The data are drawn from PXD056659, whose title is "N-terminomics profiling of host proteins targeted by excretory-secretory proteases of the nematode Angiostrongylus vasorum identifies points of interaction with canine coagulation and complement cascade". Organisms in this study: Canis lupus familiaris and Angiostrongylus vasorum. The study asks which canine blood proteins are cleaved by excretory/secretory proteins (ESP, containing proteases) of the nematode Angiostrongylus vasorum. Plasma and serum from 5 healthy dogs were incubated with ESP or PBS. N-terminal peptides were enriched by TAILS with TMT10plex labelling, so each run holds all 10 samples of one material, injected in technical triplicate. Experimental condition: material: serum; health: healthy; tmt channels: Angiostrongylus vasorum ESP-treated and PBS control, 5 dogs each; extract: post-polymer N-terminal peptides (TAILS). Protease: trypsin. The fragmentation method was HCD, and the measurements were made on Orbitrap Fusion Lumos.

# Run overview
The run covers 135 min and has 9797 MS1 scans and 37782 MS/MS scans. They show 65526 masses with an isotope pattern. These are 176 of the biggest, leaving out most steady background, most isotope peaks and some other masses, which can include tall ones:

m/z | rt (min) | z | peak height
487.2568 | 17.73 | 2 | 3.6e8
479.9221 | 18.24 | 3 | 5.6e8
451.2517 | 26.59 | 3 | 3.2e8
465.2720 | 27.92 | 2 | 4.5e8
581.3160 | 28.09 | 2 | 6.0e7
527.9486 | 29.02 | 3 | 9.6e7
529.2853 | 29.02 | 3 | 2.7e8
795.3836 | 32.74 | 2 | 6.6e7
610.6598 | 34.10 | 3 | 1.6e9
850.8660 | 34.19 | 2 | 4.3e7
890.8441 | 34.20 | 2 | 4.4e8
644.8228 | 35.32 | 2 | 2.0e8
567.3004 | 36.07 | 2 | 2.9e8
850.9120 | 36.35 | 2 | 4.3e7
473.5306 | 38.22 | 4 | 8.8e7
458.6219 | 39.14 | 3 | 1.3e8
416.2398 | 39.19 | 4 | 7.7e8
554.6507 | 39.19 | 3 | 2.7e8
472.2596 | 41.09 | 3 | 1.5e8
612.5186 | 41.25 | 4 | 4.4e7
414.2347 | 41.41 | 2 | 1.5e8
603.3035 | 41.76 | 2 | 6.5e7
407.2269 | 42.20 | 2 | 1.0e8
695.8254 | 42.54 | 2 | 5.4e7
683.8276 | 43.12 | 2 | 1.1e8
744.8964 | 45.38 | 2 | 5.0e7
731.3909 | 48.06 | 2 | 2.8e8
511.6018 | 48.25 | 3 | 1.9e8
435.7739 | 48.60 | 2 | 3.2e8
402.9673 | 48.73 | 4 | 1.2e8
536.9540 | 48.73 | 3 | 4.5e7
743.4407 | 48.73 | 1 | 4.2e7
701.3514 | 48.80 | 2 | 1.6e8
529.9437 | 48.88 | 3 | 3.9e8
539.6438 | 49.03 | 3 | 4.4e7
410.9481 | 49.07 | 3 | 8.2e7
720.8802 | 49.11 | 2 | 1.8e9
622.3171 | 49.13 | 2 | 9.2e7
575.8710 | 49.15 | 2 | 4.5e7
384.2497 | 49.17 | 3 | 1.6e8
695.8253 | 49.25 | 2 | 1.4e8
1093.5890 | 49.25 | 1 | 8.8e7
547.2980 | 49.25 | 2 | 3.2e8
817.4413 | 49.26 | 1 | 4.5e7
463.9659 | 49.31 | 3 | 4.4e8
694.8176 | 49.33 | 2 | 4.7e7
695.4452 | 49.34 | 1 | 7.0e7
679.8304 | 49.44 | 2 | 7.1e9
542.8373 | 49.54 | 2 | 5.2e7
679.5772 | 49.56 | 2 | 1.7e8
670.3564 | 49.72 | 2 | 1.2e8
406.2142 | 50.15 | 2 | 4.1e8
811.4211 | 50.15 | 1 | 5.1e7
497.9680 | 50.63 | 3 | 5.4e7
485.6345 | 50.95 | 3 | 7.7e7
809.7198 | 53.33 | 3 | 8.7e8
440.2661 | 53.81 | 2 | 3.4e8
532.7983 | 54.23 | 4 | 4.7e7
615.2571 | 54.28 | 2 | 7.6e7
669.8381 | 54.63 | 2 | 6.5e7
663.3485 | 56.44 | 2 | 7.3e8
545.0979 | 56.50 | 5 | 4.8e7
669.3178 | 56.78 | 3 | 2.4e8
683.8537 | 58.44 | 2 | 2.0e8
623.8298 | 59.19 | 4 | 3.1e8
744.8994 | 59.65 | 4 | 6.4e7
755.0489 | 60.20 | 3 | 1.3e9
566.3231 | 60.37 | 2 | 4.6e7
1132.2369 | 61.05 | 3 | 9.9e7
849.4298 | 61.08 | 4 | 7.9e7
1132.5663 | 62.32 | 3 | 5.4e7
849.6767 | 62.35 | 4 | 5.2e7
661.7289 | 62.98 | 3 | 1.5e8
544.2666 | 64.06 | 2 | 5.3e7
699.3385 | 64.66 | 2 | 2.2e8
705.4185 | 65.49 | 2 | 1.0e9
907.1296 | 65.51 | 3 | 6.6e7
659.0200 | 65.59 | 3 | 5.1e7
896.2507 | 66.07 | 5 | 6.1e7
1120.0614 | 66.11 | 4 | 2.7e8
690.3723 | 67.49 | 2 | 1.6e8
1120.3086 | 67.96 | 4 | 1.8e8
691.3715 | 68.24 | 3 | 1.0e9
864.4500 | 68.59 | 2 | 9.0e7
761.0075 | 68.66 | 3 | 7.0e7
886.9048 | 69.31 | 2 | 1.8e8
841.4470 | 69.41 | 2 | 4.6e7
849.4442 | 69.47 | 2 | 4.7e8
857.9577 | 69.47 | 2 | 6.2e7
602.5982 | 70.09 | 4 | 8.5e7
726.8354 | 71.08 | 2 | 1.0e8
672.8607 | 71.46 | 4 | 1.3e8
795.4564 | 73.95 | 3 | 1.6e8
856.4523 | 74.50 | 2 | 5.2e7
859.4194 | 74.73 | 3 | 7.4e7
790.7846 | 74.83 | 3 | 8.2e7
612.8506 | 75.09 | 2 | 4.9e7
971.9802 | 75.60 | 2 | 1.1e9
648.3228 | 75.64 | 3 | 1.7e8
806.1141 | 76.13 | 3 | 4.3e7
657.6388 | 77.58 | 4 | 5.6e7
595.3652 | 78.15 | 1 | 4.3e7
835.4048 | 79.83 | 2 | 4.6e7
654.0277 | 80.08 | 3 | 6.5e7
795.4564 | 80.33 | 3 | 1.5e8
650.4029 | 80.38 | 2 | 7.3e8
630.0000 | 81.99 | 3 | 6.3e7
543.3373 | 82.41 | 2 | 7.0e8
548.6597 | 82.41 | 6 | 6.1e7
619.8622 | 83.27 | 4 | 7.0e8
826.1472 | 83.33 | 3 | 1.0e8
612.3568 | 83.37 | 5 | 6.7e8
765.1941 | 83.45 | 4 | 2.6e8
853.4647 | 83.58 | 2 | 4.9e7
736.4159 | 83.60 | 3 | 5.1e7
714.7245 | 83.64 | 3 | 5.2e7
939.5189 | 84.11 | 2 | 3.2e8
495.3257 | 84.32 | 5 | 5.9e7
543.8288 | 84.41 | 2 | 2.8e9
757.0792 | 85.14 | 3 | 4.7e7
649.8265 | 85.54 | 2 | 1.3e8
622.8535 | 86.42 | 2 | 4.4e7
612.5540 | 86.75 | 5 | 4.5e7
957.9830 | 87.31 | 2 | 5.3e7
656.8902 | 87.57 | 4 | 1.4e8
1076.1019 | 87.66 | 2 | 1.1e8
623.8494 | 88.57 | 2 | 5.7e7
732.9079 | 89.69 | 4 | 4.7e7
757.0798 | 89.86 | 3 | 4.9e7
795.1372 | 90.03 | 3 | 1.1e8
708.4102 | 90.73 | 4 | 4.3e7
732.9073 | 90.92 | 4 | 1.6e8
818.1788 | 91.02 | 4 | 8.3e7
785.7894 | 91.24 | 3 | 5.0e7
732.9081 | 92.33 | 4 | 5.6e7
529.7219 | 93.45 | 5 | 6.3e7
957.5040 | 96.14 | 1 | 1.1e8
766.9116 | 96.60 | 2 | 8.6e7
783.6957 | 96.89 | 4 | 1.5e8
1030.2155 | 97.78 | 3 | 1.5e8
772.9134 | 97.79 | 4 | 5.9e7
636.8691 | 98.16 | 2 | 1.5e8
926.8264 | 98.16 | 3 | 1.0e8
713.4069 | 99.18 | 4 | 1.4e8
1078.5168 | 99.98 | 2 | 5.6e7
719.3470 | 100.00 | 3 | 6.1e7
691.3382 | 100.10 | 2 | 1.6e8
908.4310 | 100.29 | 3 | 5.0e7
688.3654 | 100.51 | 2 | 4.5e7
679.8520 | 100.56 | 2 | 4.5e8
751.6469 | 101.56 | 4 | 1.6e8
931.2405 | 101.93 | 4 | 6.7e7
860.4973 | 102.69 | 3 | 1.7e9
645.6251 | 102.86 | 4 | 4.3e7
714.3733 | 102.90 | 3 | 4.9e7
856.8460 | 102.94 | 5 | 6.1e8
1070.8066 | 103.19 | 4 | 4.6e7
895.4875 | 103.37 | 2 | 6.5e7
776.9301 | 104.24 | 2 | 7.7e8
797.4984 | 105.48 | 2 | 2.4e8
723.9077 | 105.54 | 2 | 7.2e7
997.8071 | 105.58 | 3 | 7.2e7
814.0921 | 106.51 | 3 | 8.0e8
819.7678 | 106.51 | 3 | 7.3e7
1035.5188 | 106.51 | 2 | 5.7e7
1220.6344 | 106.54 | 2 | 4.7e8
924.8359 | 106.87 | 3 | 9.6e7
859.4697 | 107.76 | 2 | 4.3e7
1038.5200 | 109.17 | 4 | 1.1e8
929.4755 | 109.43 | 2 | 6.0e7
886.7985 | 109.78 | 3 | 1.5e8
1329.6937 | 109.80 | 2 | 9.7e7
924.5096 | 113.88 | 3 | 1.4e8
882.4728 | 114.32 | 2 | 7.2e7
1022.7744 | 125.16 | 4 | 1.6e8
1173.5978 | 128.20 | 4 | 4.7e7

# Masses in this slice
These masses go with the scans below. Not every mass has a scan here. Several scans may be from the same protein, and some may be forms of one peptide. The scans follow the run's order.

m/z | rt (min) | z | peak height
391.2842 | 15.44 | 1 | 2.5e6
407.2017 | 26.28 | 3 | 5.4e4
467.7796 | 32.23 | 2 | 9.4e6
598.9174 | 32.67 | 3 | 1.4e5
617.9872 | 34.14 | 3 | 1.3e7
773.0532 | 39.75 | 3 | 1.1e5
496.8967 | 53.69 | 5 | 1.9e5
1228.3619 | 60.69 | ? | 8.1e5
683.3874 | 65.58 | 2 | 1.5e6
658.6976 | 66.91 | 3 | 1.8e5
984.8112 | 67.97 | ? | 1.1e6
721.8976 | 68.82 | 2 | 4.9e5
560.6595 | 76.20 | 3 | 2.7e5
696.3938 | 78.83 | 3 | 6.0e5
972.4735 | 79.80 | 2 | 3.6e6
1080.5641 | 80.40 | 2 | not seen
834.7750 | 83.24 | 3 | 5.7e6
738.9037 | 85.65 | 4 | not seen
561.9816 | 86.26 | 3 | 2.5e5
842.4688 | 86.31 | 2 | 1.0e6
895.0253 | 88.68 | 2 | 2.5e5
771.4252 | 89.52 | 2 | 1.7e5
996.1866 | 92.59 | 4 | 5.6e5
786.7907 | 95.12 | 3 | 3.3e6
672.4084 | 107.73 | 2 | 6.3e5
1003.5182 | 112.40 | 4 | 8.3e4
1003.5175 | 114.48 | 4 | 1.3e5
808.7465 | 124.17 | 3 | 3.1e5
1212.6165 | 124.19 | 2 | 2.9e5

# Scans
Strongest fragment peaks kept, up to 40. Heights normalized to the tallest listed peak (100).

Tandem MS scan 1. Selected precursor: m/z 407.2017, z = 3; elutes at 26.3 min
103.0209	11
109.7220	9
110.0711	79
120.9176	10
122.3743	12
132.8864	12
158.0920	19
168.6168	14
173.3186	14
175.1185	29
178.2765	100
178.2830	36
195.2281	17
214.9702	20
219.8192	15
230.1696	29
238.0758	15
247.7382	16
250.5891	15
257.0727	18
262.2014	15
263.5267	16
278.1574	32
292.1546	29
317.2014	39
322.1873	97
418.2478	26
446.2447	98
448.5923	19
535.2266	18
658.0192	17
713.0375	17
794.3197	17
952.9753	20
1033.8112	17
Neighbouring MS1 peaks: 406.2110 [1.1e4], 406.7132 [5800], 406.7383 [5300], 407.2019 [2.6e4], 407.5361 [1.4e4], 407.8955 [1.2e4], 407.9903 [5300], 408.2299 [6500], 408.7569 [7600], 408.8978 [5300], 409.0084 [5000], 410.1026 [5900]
Assignment: [TMT6plex]-SEHAEDFR 0.95
From: Peroxiredoxin-2 (PRDX2, A0A8C0TLA1, Canis lupus)
Annotated peaks: 110.0711 [H immonium] | 158.0920 [y1-NH3+] | 175.1185 [y1+] | 230.1696 [cleaved tag] | 292.1546 [b3++] | 317.2014 [b1+] | 322.1873 [y2+] | 418.2478 [a2+] | 446.2447 [b2+]

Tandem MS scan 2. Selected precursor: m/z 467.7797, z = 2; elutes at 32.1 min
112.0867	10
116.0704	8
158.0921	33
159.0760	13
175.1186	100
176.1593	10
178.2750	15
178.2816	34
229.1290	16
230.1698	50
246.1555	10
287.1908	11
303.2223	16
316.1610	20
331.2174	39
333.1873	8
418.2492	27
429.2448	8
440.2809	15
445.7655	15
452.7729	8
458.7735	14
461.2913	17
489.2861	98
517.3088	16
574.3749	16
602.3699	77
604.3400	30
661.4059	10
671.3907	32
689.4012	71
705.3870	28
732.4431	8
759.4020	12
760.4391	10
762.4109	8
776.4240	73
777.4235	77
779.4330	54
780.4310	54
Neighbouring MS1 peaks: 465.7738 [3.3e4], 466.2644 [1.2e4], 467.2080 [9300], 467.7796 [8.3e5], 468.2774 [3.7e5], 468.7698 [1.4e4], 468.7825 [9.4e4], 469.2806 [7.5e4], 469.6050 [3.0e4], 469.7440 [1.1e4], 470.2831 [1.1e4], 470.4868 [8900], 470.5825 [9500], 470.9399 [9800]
Assignment: [TMT6plex]-TSALSAR 0.75
From: Vitamin D-binding protein (GC, A0A8P0TJY2, Canis lupus), if the peptide is right
Annotated peaks: 112.0867 [R-NH3 immonium] | 158.0921 [y1-NH3+] | 159.0760 [internal-SA] | 175.1186 [y1+] | 229.1290 [y2-NH3+] | 230.1698 [cleaved tag] | 246.1555 [y2+] | 303.2223 [a1+] | 316.1610 [y3-NH3+] | 331.2174 [b1+] | 333.1873 [y3+] | 418.2492 [b2+] | 429.2448 [y4-NH3+] | 458.7735 [p-H2O++] | 461.2913 [a3+] | 489.2861 [b3+] | 517.3088 [y5+] | 574.3749 [a4+] | 602.3699 [b4+] | 604.3400 [y6+] | 661.4059 [a5+] | 671.3907 [b5-H2O+] | 689.4012 [b5+] | 732.4431 [a6+] | 760.4391 [b6+]

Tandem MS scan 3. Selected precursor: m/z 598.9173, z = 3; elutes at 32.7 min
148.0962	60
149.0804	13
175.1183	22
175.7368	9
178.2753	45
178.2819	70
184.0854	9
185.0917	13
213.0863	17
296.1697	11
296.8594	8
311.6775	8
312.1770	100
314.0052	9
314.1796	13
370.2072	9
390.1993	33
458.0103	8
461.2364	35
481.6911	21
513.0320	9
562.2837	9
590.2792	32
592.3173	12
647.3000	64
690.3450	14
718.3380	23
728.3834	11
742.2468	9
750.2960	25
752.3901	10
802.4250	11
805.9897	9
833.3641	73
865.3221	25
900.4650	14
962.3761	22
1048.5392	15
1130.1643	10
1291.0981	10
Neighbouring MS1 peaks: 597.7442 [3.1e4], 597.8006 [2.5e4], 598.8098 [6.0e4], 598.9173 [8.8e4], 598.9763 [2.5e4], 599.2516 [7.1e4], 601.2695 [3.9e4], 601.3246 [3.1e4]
Assignment: [TMT6plex]-C[Carbamidomethyl]AEGADPDC[Carbamidomethyl]YDHR 0.99
From: Vitamin D-binding protein (GC, A0A8P0TJY2, Canis lupus)
Annotated peaks: 175.1183 [y1+] | 185.0917 [internal-DP-CO] | 213.0863 [internal-DP] | 312.1770 [y2+] | 390.1993 [b1+] | 461.2364 [b2+] | 481.6911 [y7++] | 562.2837 [a3+] | 590.2792 [b3+] | 647.3000 [b4+] | 690.3450 [a5+] | 718.3380 [b5+] | 750.2960 [y5+] | 833.3641 [b6+] | 865.3221 [y6+] | 962.3761 [y7+]

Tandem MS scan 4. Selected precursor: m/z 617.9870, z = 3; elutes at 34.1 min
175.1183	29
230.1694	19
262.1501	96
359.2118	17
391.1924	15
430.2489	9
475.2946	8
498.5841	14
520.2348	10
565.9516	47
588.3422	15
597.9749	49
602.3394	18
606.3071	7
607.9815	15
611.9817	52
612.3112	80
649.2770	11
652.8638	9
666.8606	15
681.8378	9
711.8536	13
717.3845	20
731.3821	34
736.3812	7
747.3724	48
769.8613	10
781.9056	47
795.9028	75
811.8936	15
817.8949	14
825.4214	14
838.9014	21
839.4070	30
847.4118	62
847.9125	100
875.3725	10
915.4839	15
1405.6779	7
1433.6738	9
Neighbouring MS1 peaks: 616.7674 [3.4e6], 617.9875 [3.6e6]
Assignment: [TMT6plex]-ESGEAGSEAGK[TMT6plex]ESR 0.35
From: HintC domain-containing protein (A0A158P5X1, Angiostrongylus cantonensis), if the peptide is right
Annotated peaks: 175.1183 [y1+] | 230.1694 [cleaved tag] | 262.1501 [y2+] | 359.2118 [b1+] | 391.1924 [y3+] | 430.2489 [y6-NH3++] | 498.5841 [y13+++] | 611.9817 [p-H2O+++] | 612.3112 [p-NH3+++] | 731.3821 [b11++] | 747.3724 [y13++] | 795.9028 [b12++]

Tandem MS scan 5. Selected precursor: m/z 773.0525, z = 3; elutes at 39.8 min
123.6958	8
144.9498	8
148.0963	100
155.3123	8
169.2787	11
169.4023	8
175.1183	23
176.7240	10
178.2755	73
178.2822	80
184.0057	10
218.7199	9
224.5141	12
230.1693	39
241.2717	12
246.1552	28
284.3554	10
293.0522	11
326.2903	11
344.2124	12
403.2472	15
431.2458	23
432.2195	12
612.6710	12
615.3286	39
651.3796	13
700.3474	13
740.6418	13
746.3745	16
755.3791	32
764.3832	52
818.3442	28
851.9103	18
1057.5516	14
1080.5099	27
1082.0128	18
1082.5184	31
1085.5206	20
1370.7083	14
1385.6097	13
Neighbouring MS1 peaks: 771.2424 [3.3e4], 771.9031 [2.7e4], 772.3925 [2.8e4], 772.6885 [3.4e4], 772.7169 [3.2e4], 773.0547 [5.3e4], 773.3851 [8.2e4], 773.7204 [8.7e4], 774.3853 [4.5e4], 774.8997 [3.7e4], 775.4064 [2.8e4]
Assignment: [TMT6plex]-NSPSPQMNGK[TMT6plex]PC[Carbamidomethyl]EGEAR 0.99
From: Thrombospondin-1 (THBS1, A0A8I3PPU8, Canis lupus)
Annotated peaks: 175.1183 [y1+] | 230.1693 [cleaved tag] | 246.1552 [y2+] | 344.2124 [b1+] | 403.2472 [a2+] | 431.2458 [b2+] | 432.2195 [y4+] | 615.3286 [b4+] | 818.3442 [y7+] | 851.9103 [y13++] | 1085.5206 [b8+]

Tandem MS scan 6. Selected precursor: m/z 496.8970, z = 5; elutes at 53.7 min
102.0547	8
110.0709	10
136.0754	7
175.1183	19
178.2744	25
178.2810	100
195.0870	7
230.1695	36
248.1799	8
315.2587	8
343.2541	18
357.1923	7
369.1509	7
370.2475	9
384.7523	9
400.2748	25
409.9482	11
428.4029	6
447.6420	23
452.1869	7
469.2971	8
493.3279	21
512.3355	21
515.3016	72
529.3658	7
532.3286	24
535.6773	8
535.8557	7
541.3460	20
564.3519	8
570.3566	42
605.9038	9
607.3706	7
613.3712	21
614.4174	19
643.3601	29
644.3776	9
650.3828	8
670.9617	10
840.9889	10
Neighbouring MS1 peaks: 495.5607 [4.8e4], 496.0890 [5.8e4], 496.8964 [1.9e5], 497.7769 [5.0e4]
Assignment: unidentified

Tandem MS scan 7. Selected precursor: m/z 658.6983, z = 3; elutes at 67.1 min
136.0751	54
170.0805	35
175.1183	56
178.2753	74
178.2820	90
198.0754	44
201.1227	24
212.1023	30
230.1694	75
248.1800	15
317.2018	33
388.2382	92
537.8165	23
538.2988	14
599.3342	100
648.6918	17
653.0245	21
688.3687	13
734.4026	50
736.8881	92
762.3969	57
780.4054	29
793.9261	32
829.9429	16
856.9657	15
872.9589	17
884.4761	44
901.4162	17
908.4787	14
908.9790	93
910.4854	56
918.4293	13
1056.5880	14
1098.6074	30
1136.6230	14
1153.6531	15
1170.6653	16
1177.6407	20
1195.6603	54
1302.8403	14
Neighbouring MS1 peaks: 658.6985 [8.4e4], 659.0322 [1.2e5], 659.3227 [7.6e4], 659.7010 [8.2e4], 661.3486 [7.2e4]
Assignment: [TMT6plex]-SAPNYPTISRPLIC[Carbamidomethyl]R 0.90
From: Fibulin-5 (FBLN5, A0A8C0M0J8, Canis lupus)
Annotated peaks: 136.0751 [Y immonium] | 175.1183 [y1+] | 201.1227 [internal-IS] | 212.1023 [internal-PN] | 230.1694 [cleaved tag] | 317.2018 [b1+] | 388.2382 [b2+] | 599.3342 [b4+] | 653.0245 [p-NH3+++] | 734.4026 [a5+] | 736.8881 [y12-NH3++] | 762.3969 [b5+] | 793.9261 [y13++] | 884.4761 [y7-NH3+] | 1098.6074 [y9-NH3+] | 1195.6603 [y10-NH3+]

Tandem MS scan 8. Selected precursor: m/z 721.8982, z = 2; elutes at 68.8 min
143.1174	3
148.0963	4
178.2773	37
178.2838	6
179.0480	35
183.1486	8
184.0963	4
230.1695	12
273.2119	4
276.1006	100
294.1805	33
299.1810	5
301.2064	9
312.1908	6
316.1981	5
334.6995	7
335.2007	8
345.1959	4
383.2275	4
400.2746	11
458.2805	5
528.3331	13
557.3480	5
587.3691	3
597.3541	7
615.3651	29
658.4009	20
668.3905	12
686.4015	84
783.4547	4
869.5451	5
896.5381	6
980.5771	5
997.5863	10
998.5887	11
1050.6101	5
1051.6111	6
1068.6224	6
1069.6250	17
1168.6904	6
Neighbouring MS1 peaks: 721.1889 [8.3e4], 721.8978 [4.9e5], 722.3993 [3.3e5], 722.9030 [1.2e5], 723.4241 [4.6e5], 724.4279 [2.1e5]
Assignment: [TMT6plex]-AVQSAPITAVPC[Carbamidomethyl] 0.99
From: MACPF domain-containing protein (A0A8C0RAW4, Canis lupus)
Annotated peaks: 179.0480 [y1+] | 230.1695 [cleaved tag] | 273.2119 [a1+] | 276.1006 [y2+] | 294.1805 [internal-PIT-H2O] | 301.2064 [b1+] | 312.1908 [internal-PIT] | 383.2275 [internal-APIT] | 400.2746 [b2+] | 528.3331 [b3+] | 587.3691 [a4+] | 597.3541 [b4-H2O+] | 615.3651 [b4+] | 668.3905 [b5-H2O+] | 686.4015 [b5+] | 783.4547 [b6+] | 896.5381 [b7+] | 997.5863 [b8+] | 998.5887 [b8+ M+1] | 1050.6101 [b9-H2O+] | 1051.6111 [b9-H2O+ M+1] | 1068.6224 [b9+]

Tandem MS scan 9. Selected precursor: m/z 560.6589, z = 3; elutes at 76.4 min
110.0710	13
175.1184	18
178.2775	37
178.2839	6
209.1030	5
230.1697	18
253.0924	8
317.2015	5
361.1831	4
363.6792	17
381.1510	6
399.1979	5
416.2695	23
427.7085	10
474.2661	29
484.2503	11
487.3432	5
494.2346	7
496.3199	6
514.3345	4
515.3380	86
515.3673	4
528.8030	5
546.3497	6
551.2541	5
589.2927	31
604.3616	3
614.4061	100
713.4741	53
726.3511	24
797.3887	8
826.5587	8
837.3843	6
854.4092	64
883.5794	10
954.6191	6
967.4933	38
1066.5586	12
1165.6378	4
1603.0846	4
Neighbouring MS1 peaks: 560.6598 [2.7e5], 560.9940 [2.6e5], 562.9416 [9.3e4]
Assignment: [TMT6plex]-SVVVVLGAHDLGER 0.99
From: Elastase, neutrophil expressed (ELANE, Q8MJD1, Canis lupus)
Annotated peaks: 110.0710 [H immonium] | 175.1184 [y1+] | 209.1030 [internal-AH] | 230.1697 [cleaved tag] | 253.0924 [internal-HD] | 317.2015 [b1+] | 361.1831 [y3+] | 363.6792 [y6++] | 381.1510 [internal-GAHD] | 399.1979 [y7++] | 416.2695 [b2+] | 427.7085 [y8++] | 474.2661 [y4+] | 484.2503 [y9++] | 487.3432 [a3+] | 515.3380 [b3+] | 589.2927 [y5+] | 614.4061 [b4+] | 713.4741 [b5+] | 726.3511 [y6+] | 797.3887 [y7+] | 826.5587 [b6+] | 837.3843 [y8-NH3+] | 854.4092 [y8+] | 883.5794 [b7+] | 954.6191 [b8+] | 967.4933 [y9+] | 1066.5586 [y10+] | 1165.6378 [y11+]

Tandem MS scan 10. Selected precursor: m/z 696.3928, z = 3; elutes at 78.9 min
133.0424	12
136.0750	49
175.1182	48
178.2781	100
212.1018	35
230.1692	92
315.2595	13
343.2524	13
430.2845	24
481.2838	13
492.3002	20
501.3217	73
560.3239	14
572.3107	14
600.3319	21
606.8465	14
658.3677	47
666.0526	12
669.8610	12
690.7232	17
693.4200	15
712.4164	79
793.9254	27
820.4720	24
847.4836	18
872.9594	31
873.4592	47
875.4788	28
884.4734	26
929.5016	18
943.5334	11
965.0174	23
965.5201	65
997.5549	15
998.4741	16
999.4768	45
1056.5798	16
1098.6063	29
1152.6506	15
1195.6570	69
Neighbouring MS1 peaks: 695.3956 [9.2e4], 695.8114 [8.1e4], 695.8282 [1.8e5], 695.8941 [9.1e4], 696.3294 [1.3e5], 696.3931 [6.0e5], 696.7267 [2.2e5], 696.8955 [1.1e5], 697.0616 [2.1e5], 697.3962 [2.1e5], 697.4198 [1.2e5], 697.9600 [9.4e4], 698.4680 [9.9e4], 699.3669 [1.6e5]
Relative to scan 7, the neutral mass is about 113.08 Da heavier. Recurring here: scan 7's y1+ and y13++. Shifted by that mass: that scan's b1+ to 430.2845 (b2+ here), b2+ to 501.3217 (b3+ here), b4+ to 712.4164 (b5+ here), b5+ to 875.4788 (b6+ here).
Assignment: [TMT6plex]-LSAPNYPTISRPLIC[Carbamidomethyl]R 0.99
From: Fibulin-5 (FBLN5, A0A8C0M0J8, Canis lupus)
Annotated peaks: 133.0424 [C(cam) immonium] | 136.0750 [Y immonium] | 175.1182 [y1+] | 212.1018 [internal-PN] | 230.1692 [cleaved tag] | 315.2595 [a1+] | 343.2524 [b1+] | 430.2845 [b2+] | 501.3217 [b3+] | 606.8465 [y10++] | 658.3677 [y5+] | 712.4164 [b5+] | 793.9254 [y13++] | 820.4720 [b13++] | 847.4836 [a6+] | 872.9594 [y15++] | 873.4592 [y15++ M+1] | 875.4788 [b6+] | 884.4734 [y7-NH3+] | 997.5549 [y8-NH3+] | 1098.6063 [y9-NH3+] | 1195.6570 [y10-NH3+]

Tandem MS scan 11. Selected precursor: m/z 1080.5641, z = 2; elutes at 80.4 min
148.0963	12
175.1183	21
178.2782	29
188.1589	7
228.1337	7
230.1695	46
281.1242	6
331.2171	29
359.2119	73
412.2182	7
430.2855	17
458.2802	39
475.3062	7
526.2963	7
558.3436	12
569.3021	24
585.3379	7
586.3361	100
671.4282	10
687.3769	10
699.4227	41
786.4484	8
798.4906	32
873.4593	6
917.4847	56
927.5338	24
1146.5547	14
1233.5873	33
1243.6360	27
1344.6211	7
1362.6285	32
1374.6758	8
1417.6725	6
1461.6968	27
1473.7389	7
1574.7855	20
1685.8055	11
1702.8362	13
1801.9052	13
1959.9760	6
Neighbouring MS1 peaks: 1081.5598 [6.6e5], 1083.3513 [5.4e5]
Assignment: [TMT6plex]-EVQMVESGGDLVTPGGSLR 0.40
Annotated peaks: 175.1183 [y1+] | 228.1337 [internal-VQ] | 230.1695 [cleaved tag] | 331.2171 [a1+] | 359.2119 [b1+] | 412.2182 [internal-PGGSL] | 430.2855 [a2+] | 458.2802 [b2+] | 558.3436 [a3+] | 586.3361 [b3+] | 687.3769 [y7+] | 786.4484 [y8+] | 1146.5547 [b9+] | 1374.6758 [b11+] | 1473.7389 [b12+] | 1574.7855 [b13+] | 1685.8055 [y17-NH3+] | 1702.8362 [y17+] | 1801.9052 [y18+]

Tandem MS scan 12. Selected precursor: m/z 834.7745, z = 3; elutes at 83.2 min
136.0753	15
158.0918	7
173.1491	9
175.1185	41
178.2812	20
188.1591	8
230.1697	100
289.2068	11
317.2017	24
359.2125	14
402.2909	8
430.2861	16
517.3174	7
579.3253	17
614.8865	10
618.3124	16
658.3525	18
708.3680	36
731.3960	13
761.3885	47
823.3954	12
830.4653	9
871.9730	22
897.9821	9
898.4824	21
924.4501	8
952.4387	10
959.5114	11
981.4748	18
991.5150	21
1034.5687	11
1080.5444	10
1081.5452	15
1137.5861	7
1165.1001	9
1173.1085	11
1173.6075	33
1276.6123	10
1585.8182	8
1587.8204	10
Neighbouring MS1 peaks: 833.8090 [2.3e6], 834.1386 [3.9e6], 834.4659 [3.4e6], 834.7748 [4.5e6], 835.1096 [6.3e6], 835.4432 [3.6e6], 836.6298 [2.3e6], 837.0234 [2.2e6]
Assignment: [TMT6plex]-SLSEDYGVLK[TMT6plex]EDEGIAYR 0.99
From: Peroxiredoxin-2 (PRDX2, A0A8C0TLA1, Canis lupus)
Annotated peaks: 136.0753 [Y immonium] | 158.0918 [y1-NH3+] | 175.1185 [y1+] | 230.1697 [cleaved tag] | 289.2068 [a1+] | 317.2017 [b1+] | 402.2909 [a2+] | 430.2861 [b2+] | 517.3174 [b3+] | 579.3253 [y5+] | 708.3680 [y6+] | 761.3885 [b5+] | 823.3954 [y7+] | 897.9821 [b12++] | 924.4501 [b6+] | 952.4387 [y8+] | 981.4748 [b7+] | 1080.5444 [b8+]

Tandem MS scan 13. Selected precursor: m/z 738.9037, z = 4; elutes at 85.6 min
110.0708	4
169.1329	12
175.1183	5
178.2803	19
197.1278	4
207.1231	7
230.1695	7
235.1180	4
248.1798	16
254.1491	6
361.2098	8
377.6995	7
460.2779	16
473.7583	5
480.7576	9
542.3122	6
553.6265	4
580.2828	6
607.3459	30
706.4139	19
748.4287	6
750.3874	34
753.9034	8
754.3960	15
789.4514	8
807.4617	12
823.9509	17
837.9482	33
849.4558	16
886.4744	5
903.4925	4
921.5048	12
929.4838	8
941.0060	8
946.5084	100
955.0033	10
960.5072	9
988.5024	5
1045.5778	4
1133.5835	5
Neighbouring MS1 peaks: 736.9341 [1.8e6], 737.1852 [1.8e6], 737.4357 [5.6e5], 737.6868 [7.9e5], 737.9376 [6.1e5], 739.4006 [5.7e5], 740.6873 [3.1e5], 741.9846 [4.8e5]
Assignment: no reliable match

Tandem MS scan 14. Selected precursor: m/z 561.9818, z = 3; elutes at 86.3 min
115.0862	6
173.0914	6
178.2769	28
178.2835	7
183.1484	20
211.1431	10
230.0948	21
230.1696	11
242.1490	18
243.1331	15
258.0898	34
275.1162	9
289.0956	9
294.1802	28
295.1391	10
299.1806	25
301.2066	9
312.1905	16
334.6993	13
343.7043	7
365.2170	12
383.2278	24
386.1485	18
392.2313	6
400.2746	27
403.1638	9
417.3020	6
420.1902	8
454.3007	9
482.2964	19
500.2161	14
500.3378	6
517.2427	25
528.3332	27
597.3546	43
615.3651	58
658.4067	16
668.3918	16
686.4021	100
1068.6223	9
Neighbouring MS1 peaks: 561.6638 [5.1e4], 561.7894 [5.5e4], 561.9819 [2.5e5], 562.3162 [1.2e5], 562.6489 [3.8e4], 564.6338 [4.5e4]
Compared with scan 8, this peptide measures about 241.14 Da heavier. Recurring here: scan 8's b1+, b2+, b3+, b4+, b5+ and b9+. Moved by the same mass: scan 8's y1+ to 420.1902 (y3+ here), y2+ to 517.2427 (y4+ here).
Assignment: [TMT6plex]-AVQSAPITAVPC[Carbamidomethyl]QL 0.99
From: MACPF domain-containing protein (A0A8C0RAW4, Canis lupus)
Annotated peaks: 173.0914 [internal-TA] | 183.1484 [internal-PI-CO] | 211.1431 [internal-PI] | 230.0948 [internal-PC[Carbamidomethyl]-CO] | 230.1696 [cleaved tag] | 242.1490 [y2-H2O+] | 243.1331 [y2-NH3+] | 258.0898 [internal-PC[Carbamidomethyl]] | 289.0956 [internal-C[Carbamidomethyl]Q] | 294.1802 [internal-PIT-H2O] | 301.2066 [b1+] | 312.1905 [internal-PIT] | 383.2278 [internal-APIT] | 386.1485 [internal-PC[Carbamidomethyl]Q] | 400.2746 [b2+] | 403.1638 [y3-NH3+] | 420.1902 [y3+] | 482.2964 [internal-PITAV] | 500.2161 [y4-NH3+] | 500.3378 [a3+] | 517.2427 [y4+] | 528.3332 [b3+] | 597.3546 [b4-H2O+] | 615.3651 [b4+] | 658.4067 [a5+] | 668.3918 [b5-H2O+] | 686.4021 [b5+] | 1068.6223 [b9+]

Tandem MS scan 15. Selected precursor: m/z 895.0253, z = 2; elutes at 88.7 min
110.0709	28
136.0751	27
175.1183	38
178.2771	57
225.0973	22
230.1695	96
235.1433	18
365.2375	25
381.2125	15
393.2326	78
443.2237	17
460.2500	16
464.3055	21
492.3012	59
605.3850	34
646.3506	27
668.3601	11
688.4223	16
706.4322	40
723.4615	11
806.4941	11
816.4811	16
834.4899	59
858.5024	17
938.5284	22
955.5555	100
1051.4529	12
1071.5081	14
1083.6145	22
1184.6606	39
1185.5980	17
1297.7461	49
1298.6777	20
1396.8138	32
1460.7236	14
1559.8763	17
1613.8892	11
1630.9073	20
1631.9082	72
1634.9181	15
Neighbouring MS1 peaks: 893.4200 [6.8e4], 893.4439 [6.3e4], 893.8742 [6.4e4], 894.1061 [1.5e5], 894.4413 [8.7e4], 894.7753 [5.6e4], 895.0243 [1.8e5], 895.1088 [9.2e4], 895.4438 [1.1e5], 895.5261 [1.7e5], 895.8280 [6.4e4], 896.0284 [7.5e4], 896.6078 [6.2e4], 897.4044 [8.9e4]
Assignment: [TMT6plex]-YVASALPSVPVTSLR 0.55 / [TMT6plex]-VYASALPSVPVTSLR 0.15
The peaks leave doubt about the order of one residue pair.
Annotated peaks, taking the likeliest candidate: 136.0751 [Y immonium] | 175.1183 [y1+] | 230.1695 [cleaved tag] | 365.2375 [a1+] | 381.2125 [internal-PSVP] | 393.2326 [b1+] | 464.3055 [a2+] | 492.3012 [b2+] | 806.4941 [a6+] | 816.4811 [b6-H2O+] | 834.4899 [b6+] | 858.5024 [y8+] | 938.5284 [y9-NH3+] | 955.5555 [y9+] | 1297.7461 [y13+] | 1396.8138 [y14+]

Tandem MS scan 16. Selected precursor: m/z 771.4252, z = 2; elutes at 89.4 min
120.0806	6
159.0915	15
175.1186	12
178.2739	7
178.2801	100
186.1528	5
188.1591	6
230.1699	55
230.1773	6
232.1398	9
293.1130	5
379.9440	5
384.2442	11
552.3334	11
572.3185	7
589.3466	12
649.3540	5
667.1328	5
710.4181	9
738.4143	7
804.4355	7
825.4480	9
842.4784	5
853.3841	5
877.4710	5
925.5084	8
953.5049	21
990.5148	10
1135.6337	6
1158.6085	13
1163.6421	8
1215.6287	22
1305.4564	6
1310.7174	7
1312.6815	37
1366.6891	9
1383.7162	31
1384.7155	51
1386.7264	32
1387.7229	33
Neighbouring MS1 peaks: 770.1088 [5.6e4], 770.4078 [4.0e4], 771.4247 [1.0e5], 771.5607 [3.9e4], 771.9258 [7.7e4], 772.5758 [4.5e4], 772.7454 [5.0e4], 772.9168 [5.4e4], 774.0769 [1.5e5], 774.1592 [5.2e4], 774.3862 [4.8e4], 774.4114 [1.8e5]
Assignment: [TMT6plex]-PGPAWSQPLFGR 0.99
From: Complement C1s subcomponent (MASP2, A0A8C0RNY0, Canis lupus)
Annotated peaks: 120.0806 [F immonium] | 159.0915 [W immonium] | 175.1186 [y1+] | 230.1699 [cleaved tag] | 232.1398 [y2+] | 384.2442 [b2+] | 552.3334 [b4+] | 572.3185 [y5-NH3+] | 589.3466 [y5+] | 710.4181 [a5+] | 738.4143 [b5+] | 804.4355 [y7+] | 825.4480 [b6+] | 925.5084 [a7+] | 953.5049 [b7+] | 990.5148 [y8+] | 1158.6085 [y10+] | 1163.6421 [b9+] | 1215.6287 [y11+] | 1310.7174 [b10+]

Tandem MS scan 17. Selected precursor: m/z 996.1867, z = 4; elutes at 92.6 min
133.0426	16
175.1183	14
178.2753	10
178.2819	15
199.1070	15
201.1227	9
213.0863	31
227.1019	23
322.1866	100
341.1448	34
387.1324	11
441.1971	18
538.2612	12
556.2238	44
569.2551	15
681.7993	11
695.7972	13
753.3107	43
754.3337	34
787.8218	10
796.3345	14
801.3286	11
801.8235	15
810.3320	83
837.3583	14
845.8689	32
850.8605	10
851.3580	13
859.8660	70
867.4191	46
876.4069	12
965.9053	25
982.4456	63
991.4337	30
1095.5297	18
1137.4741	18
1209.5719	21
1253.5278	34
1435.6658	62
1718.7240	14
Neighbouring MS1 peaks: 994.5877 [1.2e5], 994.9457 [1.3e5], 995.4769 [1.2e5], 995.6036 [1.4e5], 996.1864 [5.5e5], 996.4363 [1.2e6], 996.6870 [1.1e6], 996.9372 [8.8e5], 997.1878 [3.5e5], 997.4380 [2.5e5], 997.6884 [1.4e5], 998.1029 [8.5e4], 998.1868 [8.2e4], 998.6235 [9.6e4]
Assignment: GDAC[Carbamidomethyl]K[TMT6plex]DDFDHDNVPDIDDIC[Carbamidomethyl]PENIDISETDFR 0.99
From: Thrombospondin-1 (THBS1, A0A8I3PPU8, Canis lupus)
Annotated peaks: 133.0426 [C(cam) immonium] | 175.1183 [y1+] | 199.1070 [internal-PE-CO] | 201.1227 [internal-IS] | 213.0863 [internal-PD] | 227.1019 [internal-PE] | 322.1866 [y2+] | 341.1448 [internal-PEN] | 387.1324 [internal-C[Carbamidomethyl]PE] | 441.1971 [internal-PDID] | 538.2612 [y4+] | 556.2238 [internal-PDIDD] | 569.2551 [internal-PENID] | 695.7972 [b10++] | 753.3107 [b11++] | 754.3337 [y6+] | 801.3286 [b12-H2O++] | 801.8235 [b12-NH3++] | 810.3320 [b12++] | 850.8605 [b13-H2O++] | 851.3580 [b13-NH3++] | 859.8660 [b13++] | 867.4191 [y7+] | 876.4069 [b6+] | 965.9053 [b15++] | 982.4456 [y8+] | 991.4337 [b7+] | 1095.5297 [y9+] | 1137.4741 [b18++] | 1209.5719 [y10+] | 1253.5278 [b9+] | 1435.6658 [y12+] | 1718.7240 [b13+]

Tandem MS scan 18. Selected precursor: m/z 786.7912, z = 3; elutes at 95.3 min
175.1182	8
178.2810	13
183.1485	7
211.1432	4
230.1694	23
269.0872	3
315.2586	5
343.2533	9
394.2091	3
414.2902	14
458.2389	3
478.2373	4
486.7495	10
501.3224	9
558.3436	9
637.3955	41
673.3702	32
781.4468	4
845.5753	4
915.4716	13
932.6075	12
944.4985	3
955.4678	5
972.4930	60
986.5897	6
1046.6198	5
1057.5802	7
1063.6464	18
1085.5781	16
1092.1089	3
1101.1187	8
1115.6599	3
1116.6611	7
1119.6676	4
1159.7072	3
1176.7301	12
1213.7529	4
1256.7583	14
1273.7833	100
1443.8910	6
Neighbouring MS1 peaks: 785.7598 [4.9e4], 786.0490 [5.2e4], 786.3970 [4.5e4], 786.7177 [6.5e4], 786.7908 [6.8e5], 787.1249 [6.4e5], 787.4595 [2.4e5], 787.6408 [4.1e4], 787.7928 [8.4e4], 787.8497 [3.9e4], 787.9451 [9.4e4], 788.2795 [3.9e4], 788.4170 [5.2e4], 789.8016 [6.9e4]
Assignment: not identified

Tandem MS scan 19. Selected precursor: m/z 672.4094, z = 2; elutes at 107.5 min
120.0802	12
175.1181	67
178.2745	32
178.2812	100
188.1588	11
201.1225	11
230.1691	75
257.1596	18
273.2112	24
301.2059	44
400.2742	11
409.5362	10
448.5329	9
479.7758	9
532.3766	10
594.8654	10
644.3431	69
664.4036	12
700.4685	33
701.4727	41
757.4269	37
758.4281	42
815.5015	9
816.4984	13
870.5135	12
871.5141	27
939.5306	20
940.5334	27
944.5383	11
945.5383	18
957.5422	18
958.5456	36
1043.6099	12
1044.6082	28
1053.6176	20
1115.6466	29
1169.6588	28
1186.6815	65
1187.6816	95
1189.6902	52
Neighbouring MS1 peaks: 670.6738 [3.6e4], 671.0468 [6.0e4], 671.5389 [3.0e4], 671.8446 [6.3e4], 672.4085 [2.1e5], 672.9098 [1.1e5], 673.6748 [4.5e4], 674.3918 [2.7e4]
Assignment: [TMT6plex]-AVEDIISLVR 0.99
From: MACPF domain-containing protein (A0A8C0RAW4, Canis lupus)
Annotated peaks: 175.1181 [y1+] | 230.1691 [cleaved tag] | 257.1596 [y2-NH3+] | 273.2112 [a1+] | 301.2059 [b1+] | 400.2742 [b2+] | 644.3431 [b4+] | 700.4685 [y6+] | 757.4269 [b5+] | 815.5015 [y7+] | 870.5135 [b6+] | 939.5306 [b7-H2O+] | 944.5383 [y8+] | 957.5422 [b7+] | 1043.6099 [y9+]

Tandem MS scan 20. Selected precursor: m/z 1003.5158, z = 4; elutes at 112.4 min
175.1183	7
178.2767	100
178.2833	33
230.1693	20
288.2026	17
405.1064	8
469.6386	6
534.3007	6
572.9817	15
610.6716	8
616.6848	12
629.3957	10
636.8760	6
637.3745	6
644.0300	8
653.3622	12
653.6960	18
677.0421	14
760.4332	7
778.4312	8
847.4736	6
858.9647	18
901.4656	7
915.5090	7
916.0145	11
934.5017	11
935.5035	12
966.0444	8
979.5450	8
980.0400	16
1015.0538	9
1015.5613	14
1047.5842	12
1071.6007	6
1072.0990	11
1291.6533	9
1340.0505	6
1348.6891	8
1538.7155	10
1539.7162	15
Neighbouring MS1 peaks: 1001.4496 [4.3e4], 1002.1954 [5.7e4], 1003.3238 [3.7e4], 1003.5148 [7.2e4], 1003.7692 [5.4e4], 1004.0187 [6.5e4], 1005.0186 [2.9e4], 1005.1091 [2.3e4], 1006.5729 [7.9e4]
Assignment: [TMT6plex]-TNYIGHK[TMT6plex]TK[Succinyl]DLQAIC[Carbamidomethyl]GISC[Carbamidomethyl]DELSSMVLELR picked at isotope +1 0.90
From: Thrombospondin-1 (THBS1, A0A8I3PPU8, Canis lupus)
Annotated peaks: 175.1183 [y1+] | 230.1693 [cleaved tag] | 288.2026 [y2+] | 405.1064 [internal-C[Carbamidomethyl]DE] | 572.9817 [b10+++] | 610.6716 [b11+++] | 629.3957 [y5+] | 636.8760 [b7++] | 637.3745 [b7++ M+1] | 653.3622 [b12+++] | 653.6960 [b12+++ M+1] | 677.0421 [b13+++] | 760.4332 [y6+] | 778.4312 [b5+] | 847.4736 [y7+] | 858.9647 [b10++] | 915.5090 [b11++] | 916.0145 [b11++ M+1] | 934.5017 [y8+] | 935.5035 [y8+ M+1] | 979.5450 [b12++] | 980.0400 [b12++ M+1] | 1015.0538 [b13++] | 1015.5613 [b13++ M+1] | 1047.5842 [y9+] | 1071.6007 [b14++] | 1072.0990 [b14++ M+1] | 1291.6533 [y11+] | 1538.7155 [y13+] | 1539.7162 [y13+ M+1]

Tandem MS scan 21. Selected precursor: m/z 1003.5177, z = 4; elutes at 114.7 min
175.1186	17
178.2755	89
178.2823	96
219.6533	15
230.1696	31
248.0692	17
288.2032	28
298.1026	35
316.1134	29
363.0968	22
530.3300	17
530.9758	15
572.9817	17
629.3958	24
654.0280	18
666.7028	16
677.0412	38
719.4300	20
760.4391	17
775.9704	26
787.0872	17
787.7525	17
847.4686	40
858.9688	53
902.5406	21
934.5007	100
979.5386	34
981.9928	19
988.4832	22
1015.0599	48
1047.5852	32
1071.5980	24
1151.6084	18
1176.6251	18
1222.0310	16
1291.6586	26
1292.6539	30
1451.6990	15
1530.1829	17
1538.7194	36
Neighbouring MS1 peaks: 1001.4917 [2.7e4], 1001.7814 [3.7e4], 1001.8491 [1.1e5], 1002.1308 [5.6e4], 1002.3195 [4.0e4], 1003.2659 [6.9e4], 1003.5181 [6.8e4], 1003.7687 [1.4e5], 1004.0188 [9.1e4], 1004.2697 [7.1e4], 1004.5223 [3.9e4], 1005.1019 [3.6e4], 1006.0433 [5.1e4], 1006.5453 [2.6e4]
Assignment: [TMT6plex]-TNYIGHK[Succinyl]TK[TMT6plex]DLQAIC[Carbamidomethyl]GISC[Carbamidomethyl]DELSSMVLELR picked at isotope +1 0.90
From: Thrombospondin-1 (THBS1, A0A8I3PPU8, Canis lupus)
Annotated peaks: 175.1186 [y1+] | 230.1696 [cleaved tag] | 248.0692 [internal-SC[Carbamidomethyl]] | 288.2032 [y2+] | 363.0968 [internal-SC[Carbamidomethyl]D] | 530.3300 [y4+] | 572.9817 [b10+++] | 629.3958 [y5+] | 677.0412 [b13+++] | 760.4391 [y6+] | 787.0872 [b16+++] | 847.4686 [y7+] | 858.9688 [b10++] | 934.5007 [y8+] | 979.5386 [b12++] | 988.4832 [b21+++] | 1015.0599 [b13++] | 1047.5852 [y9+] | 1071.5980 [b14++] | 1151.6084 [b15++] | 1176.6251 [y10+] | 1291.6586 [y11+] | 1292.6539 [y11+ M+1] | 1451.6990 [y12+] | 1538.7194 [y13+]

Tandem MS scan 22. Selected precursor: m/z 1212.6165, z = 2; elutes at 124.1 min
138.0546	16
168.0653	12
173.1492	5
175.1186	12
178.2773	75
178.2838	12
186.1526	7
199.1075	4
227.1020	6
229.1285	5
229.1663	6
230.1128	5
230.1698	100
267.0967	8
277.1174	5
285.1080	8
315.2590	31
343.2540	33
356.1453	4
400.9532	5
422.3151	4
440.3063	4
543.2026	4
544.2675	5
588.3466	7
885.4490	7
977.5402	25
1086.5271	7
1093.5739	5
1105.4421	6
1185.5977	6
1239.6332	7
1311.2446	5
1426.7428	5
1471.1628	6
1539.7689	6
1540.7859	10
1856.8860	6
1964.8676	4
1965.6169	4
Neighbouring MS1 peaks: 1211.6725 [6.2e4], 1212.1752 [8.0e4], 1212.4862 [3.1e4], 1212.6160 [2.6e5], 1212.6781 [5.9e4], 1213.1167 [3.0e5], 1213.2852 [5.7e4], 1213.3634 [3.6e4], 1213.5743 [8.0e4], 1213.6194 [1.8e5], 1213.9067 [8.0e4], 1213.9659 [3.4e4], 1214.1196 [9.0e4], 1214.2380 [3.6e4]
Assignment: [TMT6plex]-LPESGGDNSVFDIFELTGAAR 0.90
From: Thrombospondin-1 (THBS1, A0A8I3PPU8, Canis lupus)
Annotated peaks: 175.1186 [y1+] | 229.1285 [y2-NH3+] | 230.1128 [internal-TGA] | 230.1698 [cleaved tag] | 315.2590 [a1+] | 343.2540 [b1+] | 440.3063 [b2+] | 543.2026 [internal-PESGGD] | 588.3466 [y6+] | 885.4490 [b7+] | 977.5402 [y9+] | 1086.5271 [b9+] | 1185.5977 [b10+] | 1239.6332 [y11+] | 1539.7689 [y14+]

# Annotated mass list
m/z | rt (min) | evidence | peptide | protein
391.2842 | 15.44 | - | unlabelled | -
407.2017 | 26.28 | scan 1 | [TMT6plex]-SEHAEDFR | PRDX2
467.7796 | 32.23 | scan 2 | [TMT6plex]-TSALSAR (uncertain) | Vitamin D-binding protein (A0A8P0TJY2), if the peptide is right
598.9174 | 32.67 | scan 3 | [TMT6plex]-C[Carbamidomethyl]AEGADPDC[Carbamidomethyl]YDHR | Vitamin D-binding protein (A0A8P0TJY2)
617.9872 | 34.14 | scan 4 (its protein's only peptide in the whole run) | [TMT6plex]-ESGEAGSEAGK[TMT6plex]ESR (only a guess) | HintC domain-containing protein (A0A158P5X1), if the peptide is right (rests on one peptide)
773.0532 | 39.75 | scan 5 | [TMT6plex]-NSPSPQMNGK[TMT6plex]PC[Carbamidomethyl]EGEAR | THBS1
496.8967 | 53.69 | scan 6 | unlabelled | -
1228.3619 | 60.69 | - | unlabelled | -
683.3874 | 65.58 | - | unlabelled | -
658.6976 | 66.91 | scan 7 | [TMT6plex]-SAPNYPTISRPLIC[Carbamidomethyl]R | FBLN5
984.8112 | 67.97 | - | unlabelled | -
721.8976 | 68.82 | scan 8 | [TMT6plex]-AVQSAPITAVPC[Carbamidomethyl] | MACPF domain-containing protein (A0A8C0RAW4)
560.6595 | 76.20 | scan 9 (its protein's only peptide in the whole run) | [TMT6plex]-SVVVVLGAHDLGER | ELANE (rests on one peptide)
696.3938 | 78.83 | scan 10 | [TMT6plex]-LSAPNYPTISRPLIC[Carbamidomethyl]R | FBLN5
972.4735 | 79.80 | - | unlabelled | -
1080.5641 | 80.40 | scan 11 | [TMT6plex]-EVQMVESGGDLVTPGGSLR (only a guess) | -
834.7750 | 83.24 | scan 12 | [TMT6plex]-SLSEDYGVLK[TMT6plex]EDEGIAYR | PRDX2
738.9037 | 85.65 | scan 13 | unlabelled | -
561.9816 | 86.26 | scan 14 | [TMT6plex]-AVQSAPITAVPC[Carbamidomethyl]QL | MACPF domain-containing protein (A0A8C0RAW4)
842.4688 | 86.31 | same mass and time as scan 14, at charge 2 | [TMT6plex]-AVQSAPITAVPC[Carbamidomethyl]QL | MACPF domain-containing protein (A0A8C0RAW4)
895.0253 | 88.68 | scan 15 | [TMT6plex]-YVASALPSVPVTSLR (uncertain) | -
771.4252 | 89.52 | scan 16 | [TMT6plex]-PGPAWSQPLFGR | MASP2
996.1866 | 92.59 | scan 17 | GDAC[Carbamidomethyl]K[TMT6plex]DDFDHDNVPDIDDIC[Carbamidomethyl]PENIDISETDFR | THBS1
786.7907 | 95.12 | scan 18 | unlabelled | -
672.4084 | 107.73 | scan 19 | [TMT6plex]-AVEDIISLVR | MACPF domain-containing protein (A0A8C0RAW4)
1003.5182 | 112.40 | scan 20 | [TMT6plex]-TNYIGHK[TMT6plex]TK[Succinyl]DLQAIC[Carbamidomethyl]GISC[Carbamidomethyl]DELSSMVLELR picked at isotope +1 | THBS1
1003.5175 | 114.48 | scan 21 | [TMT6plex]-TNYIGHK[Succinyl]TK[TMT6plex]DLQAIC[Carbamidomethyl]GISC[Carbamidomethyl]DELSSMVLELR picked at isotope +1 | THBS1
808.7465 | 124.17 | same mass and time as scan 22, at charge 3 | [TMT6plex]-LPESGGDNSVFDIFELTGAAR | THBS1
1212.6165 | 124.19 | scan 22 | [TMT6plex]-LPESGGDNSVFDIFELTGAAR | THBS1

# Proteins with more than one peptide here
- Scans 1 and 12: 2 peptides of Peroxiredoxin-2 (PRDX2, A0A8C0TLA1, Canis lupus). These scans cover residues 137-144 and 188-205 of its 276 residues.
- Scans 5, 17, 20, 21 and 22: 4 peptides of Thrombospondin-1 (THBS1, A0A8I3PPU8, Canis lupus). These scans cover residues 309-329, 544-573, 751-767 and 1215-1246 of its 1458 residues.
- Scans 7 and 10: 2 peptides of Fibulin-5 (FBLN5, A0A8C0M0J8, Canis lupus). These scans cover residues 99-114 of its 448 residues.
- Scans 8, 14 and 19: 3 peptides of MACPF domain-containing protein (A0A8C0RAW4, Canis lupus). These scans cover residues 31-44 and 420-429 of its 589 residues.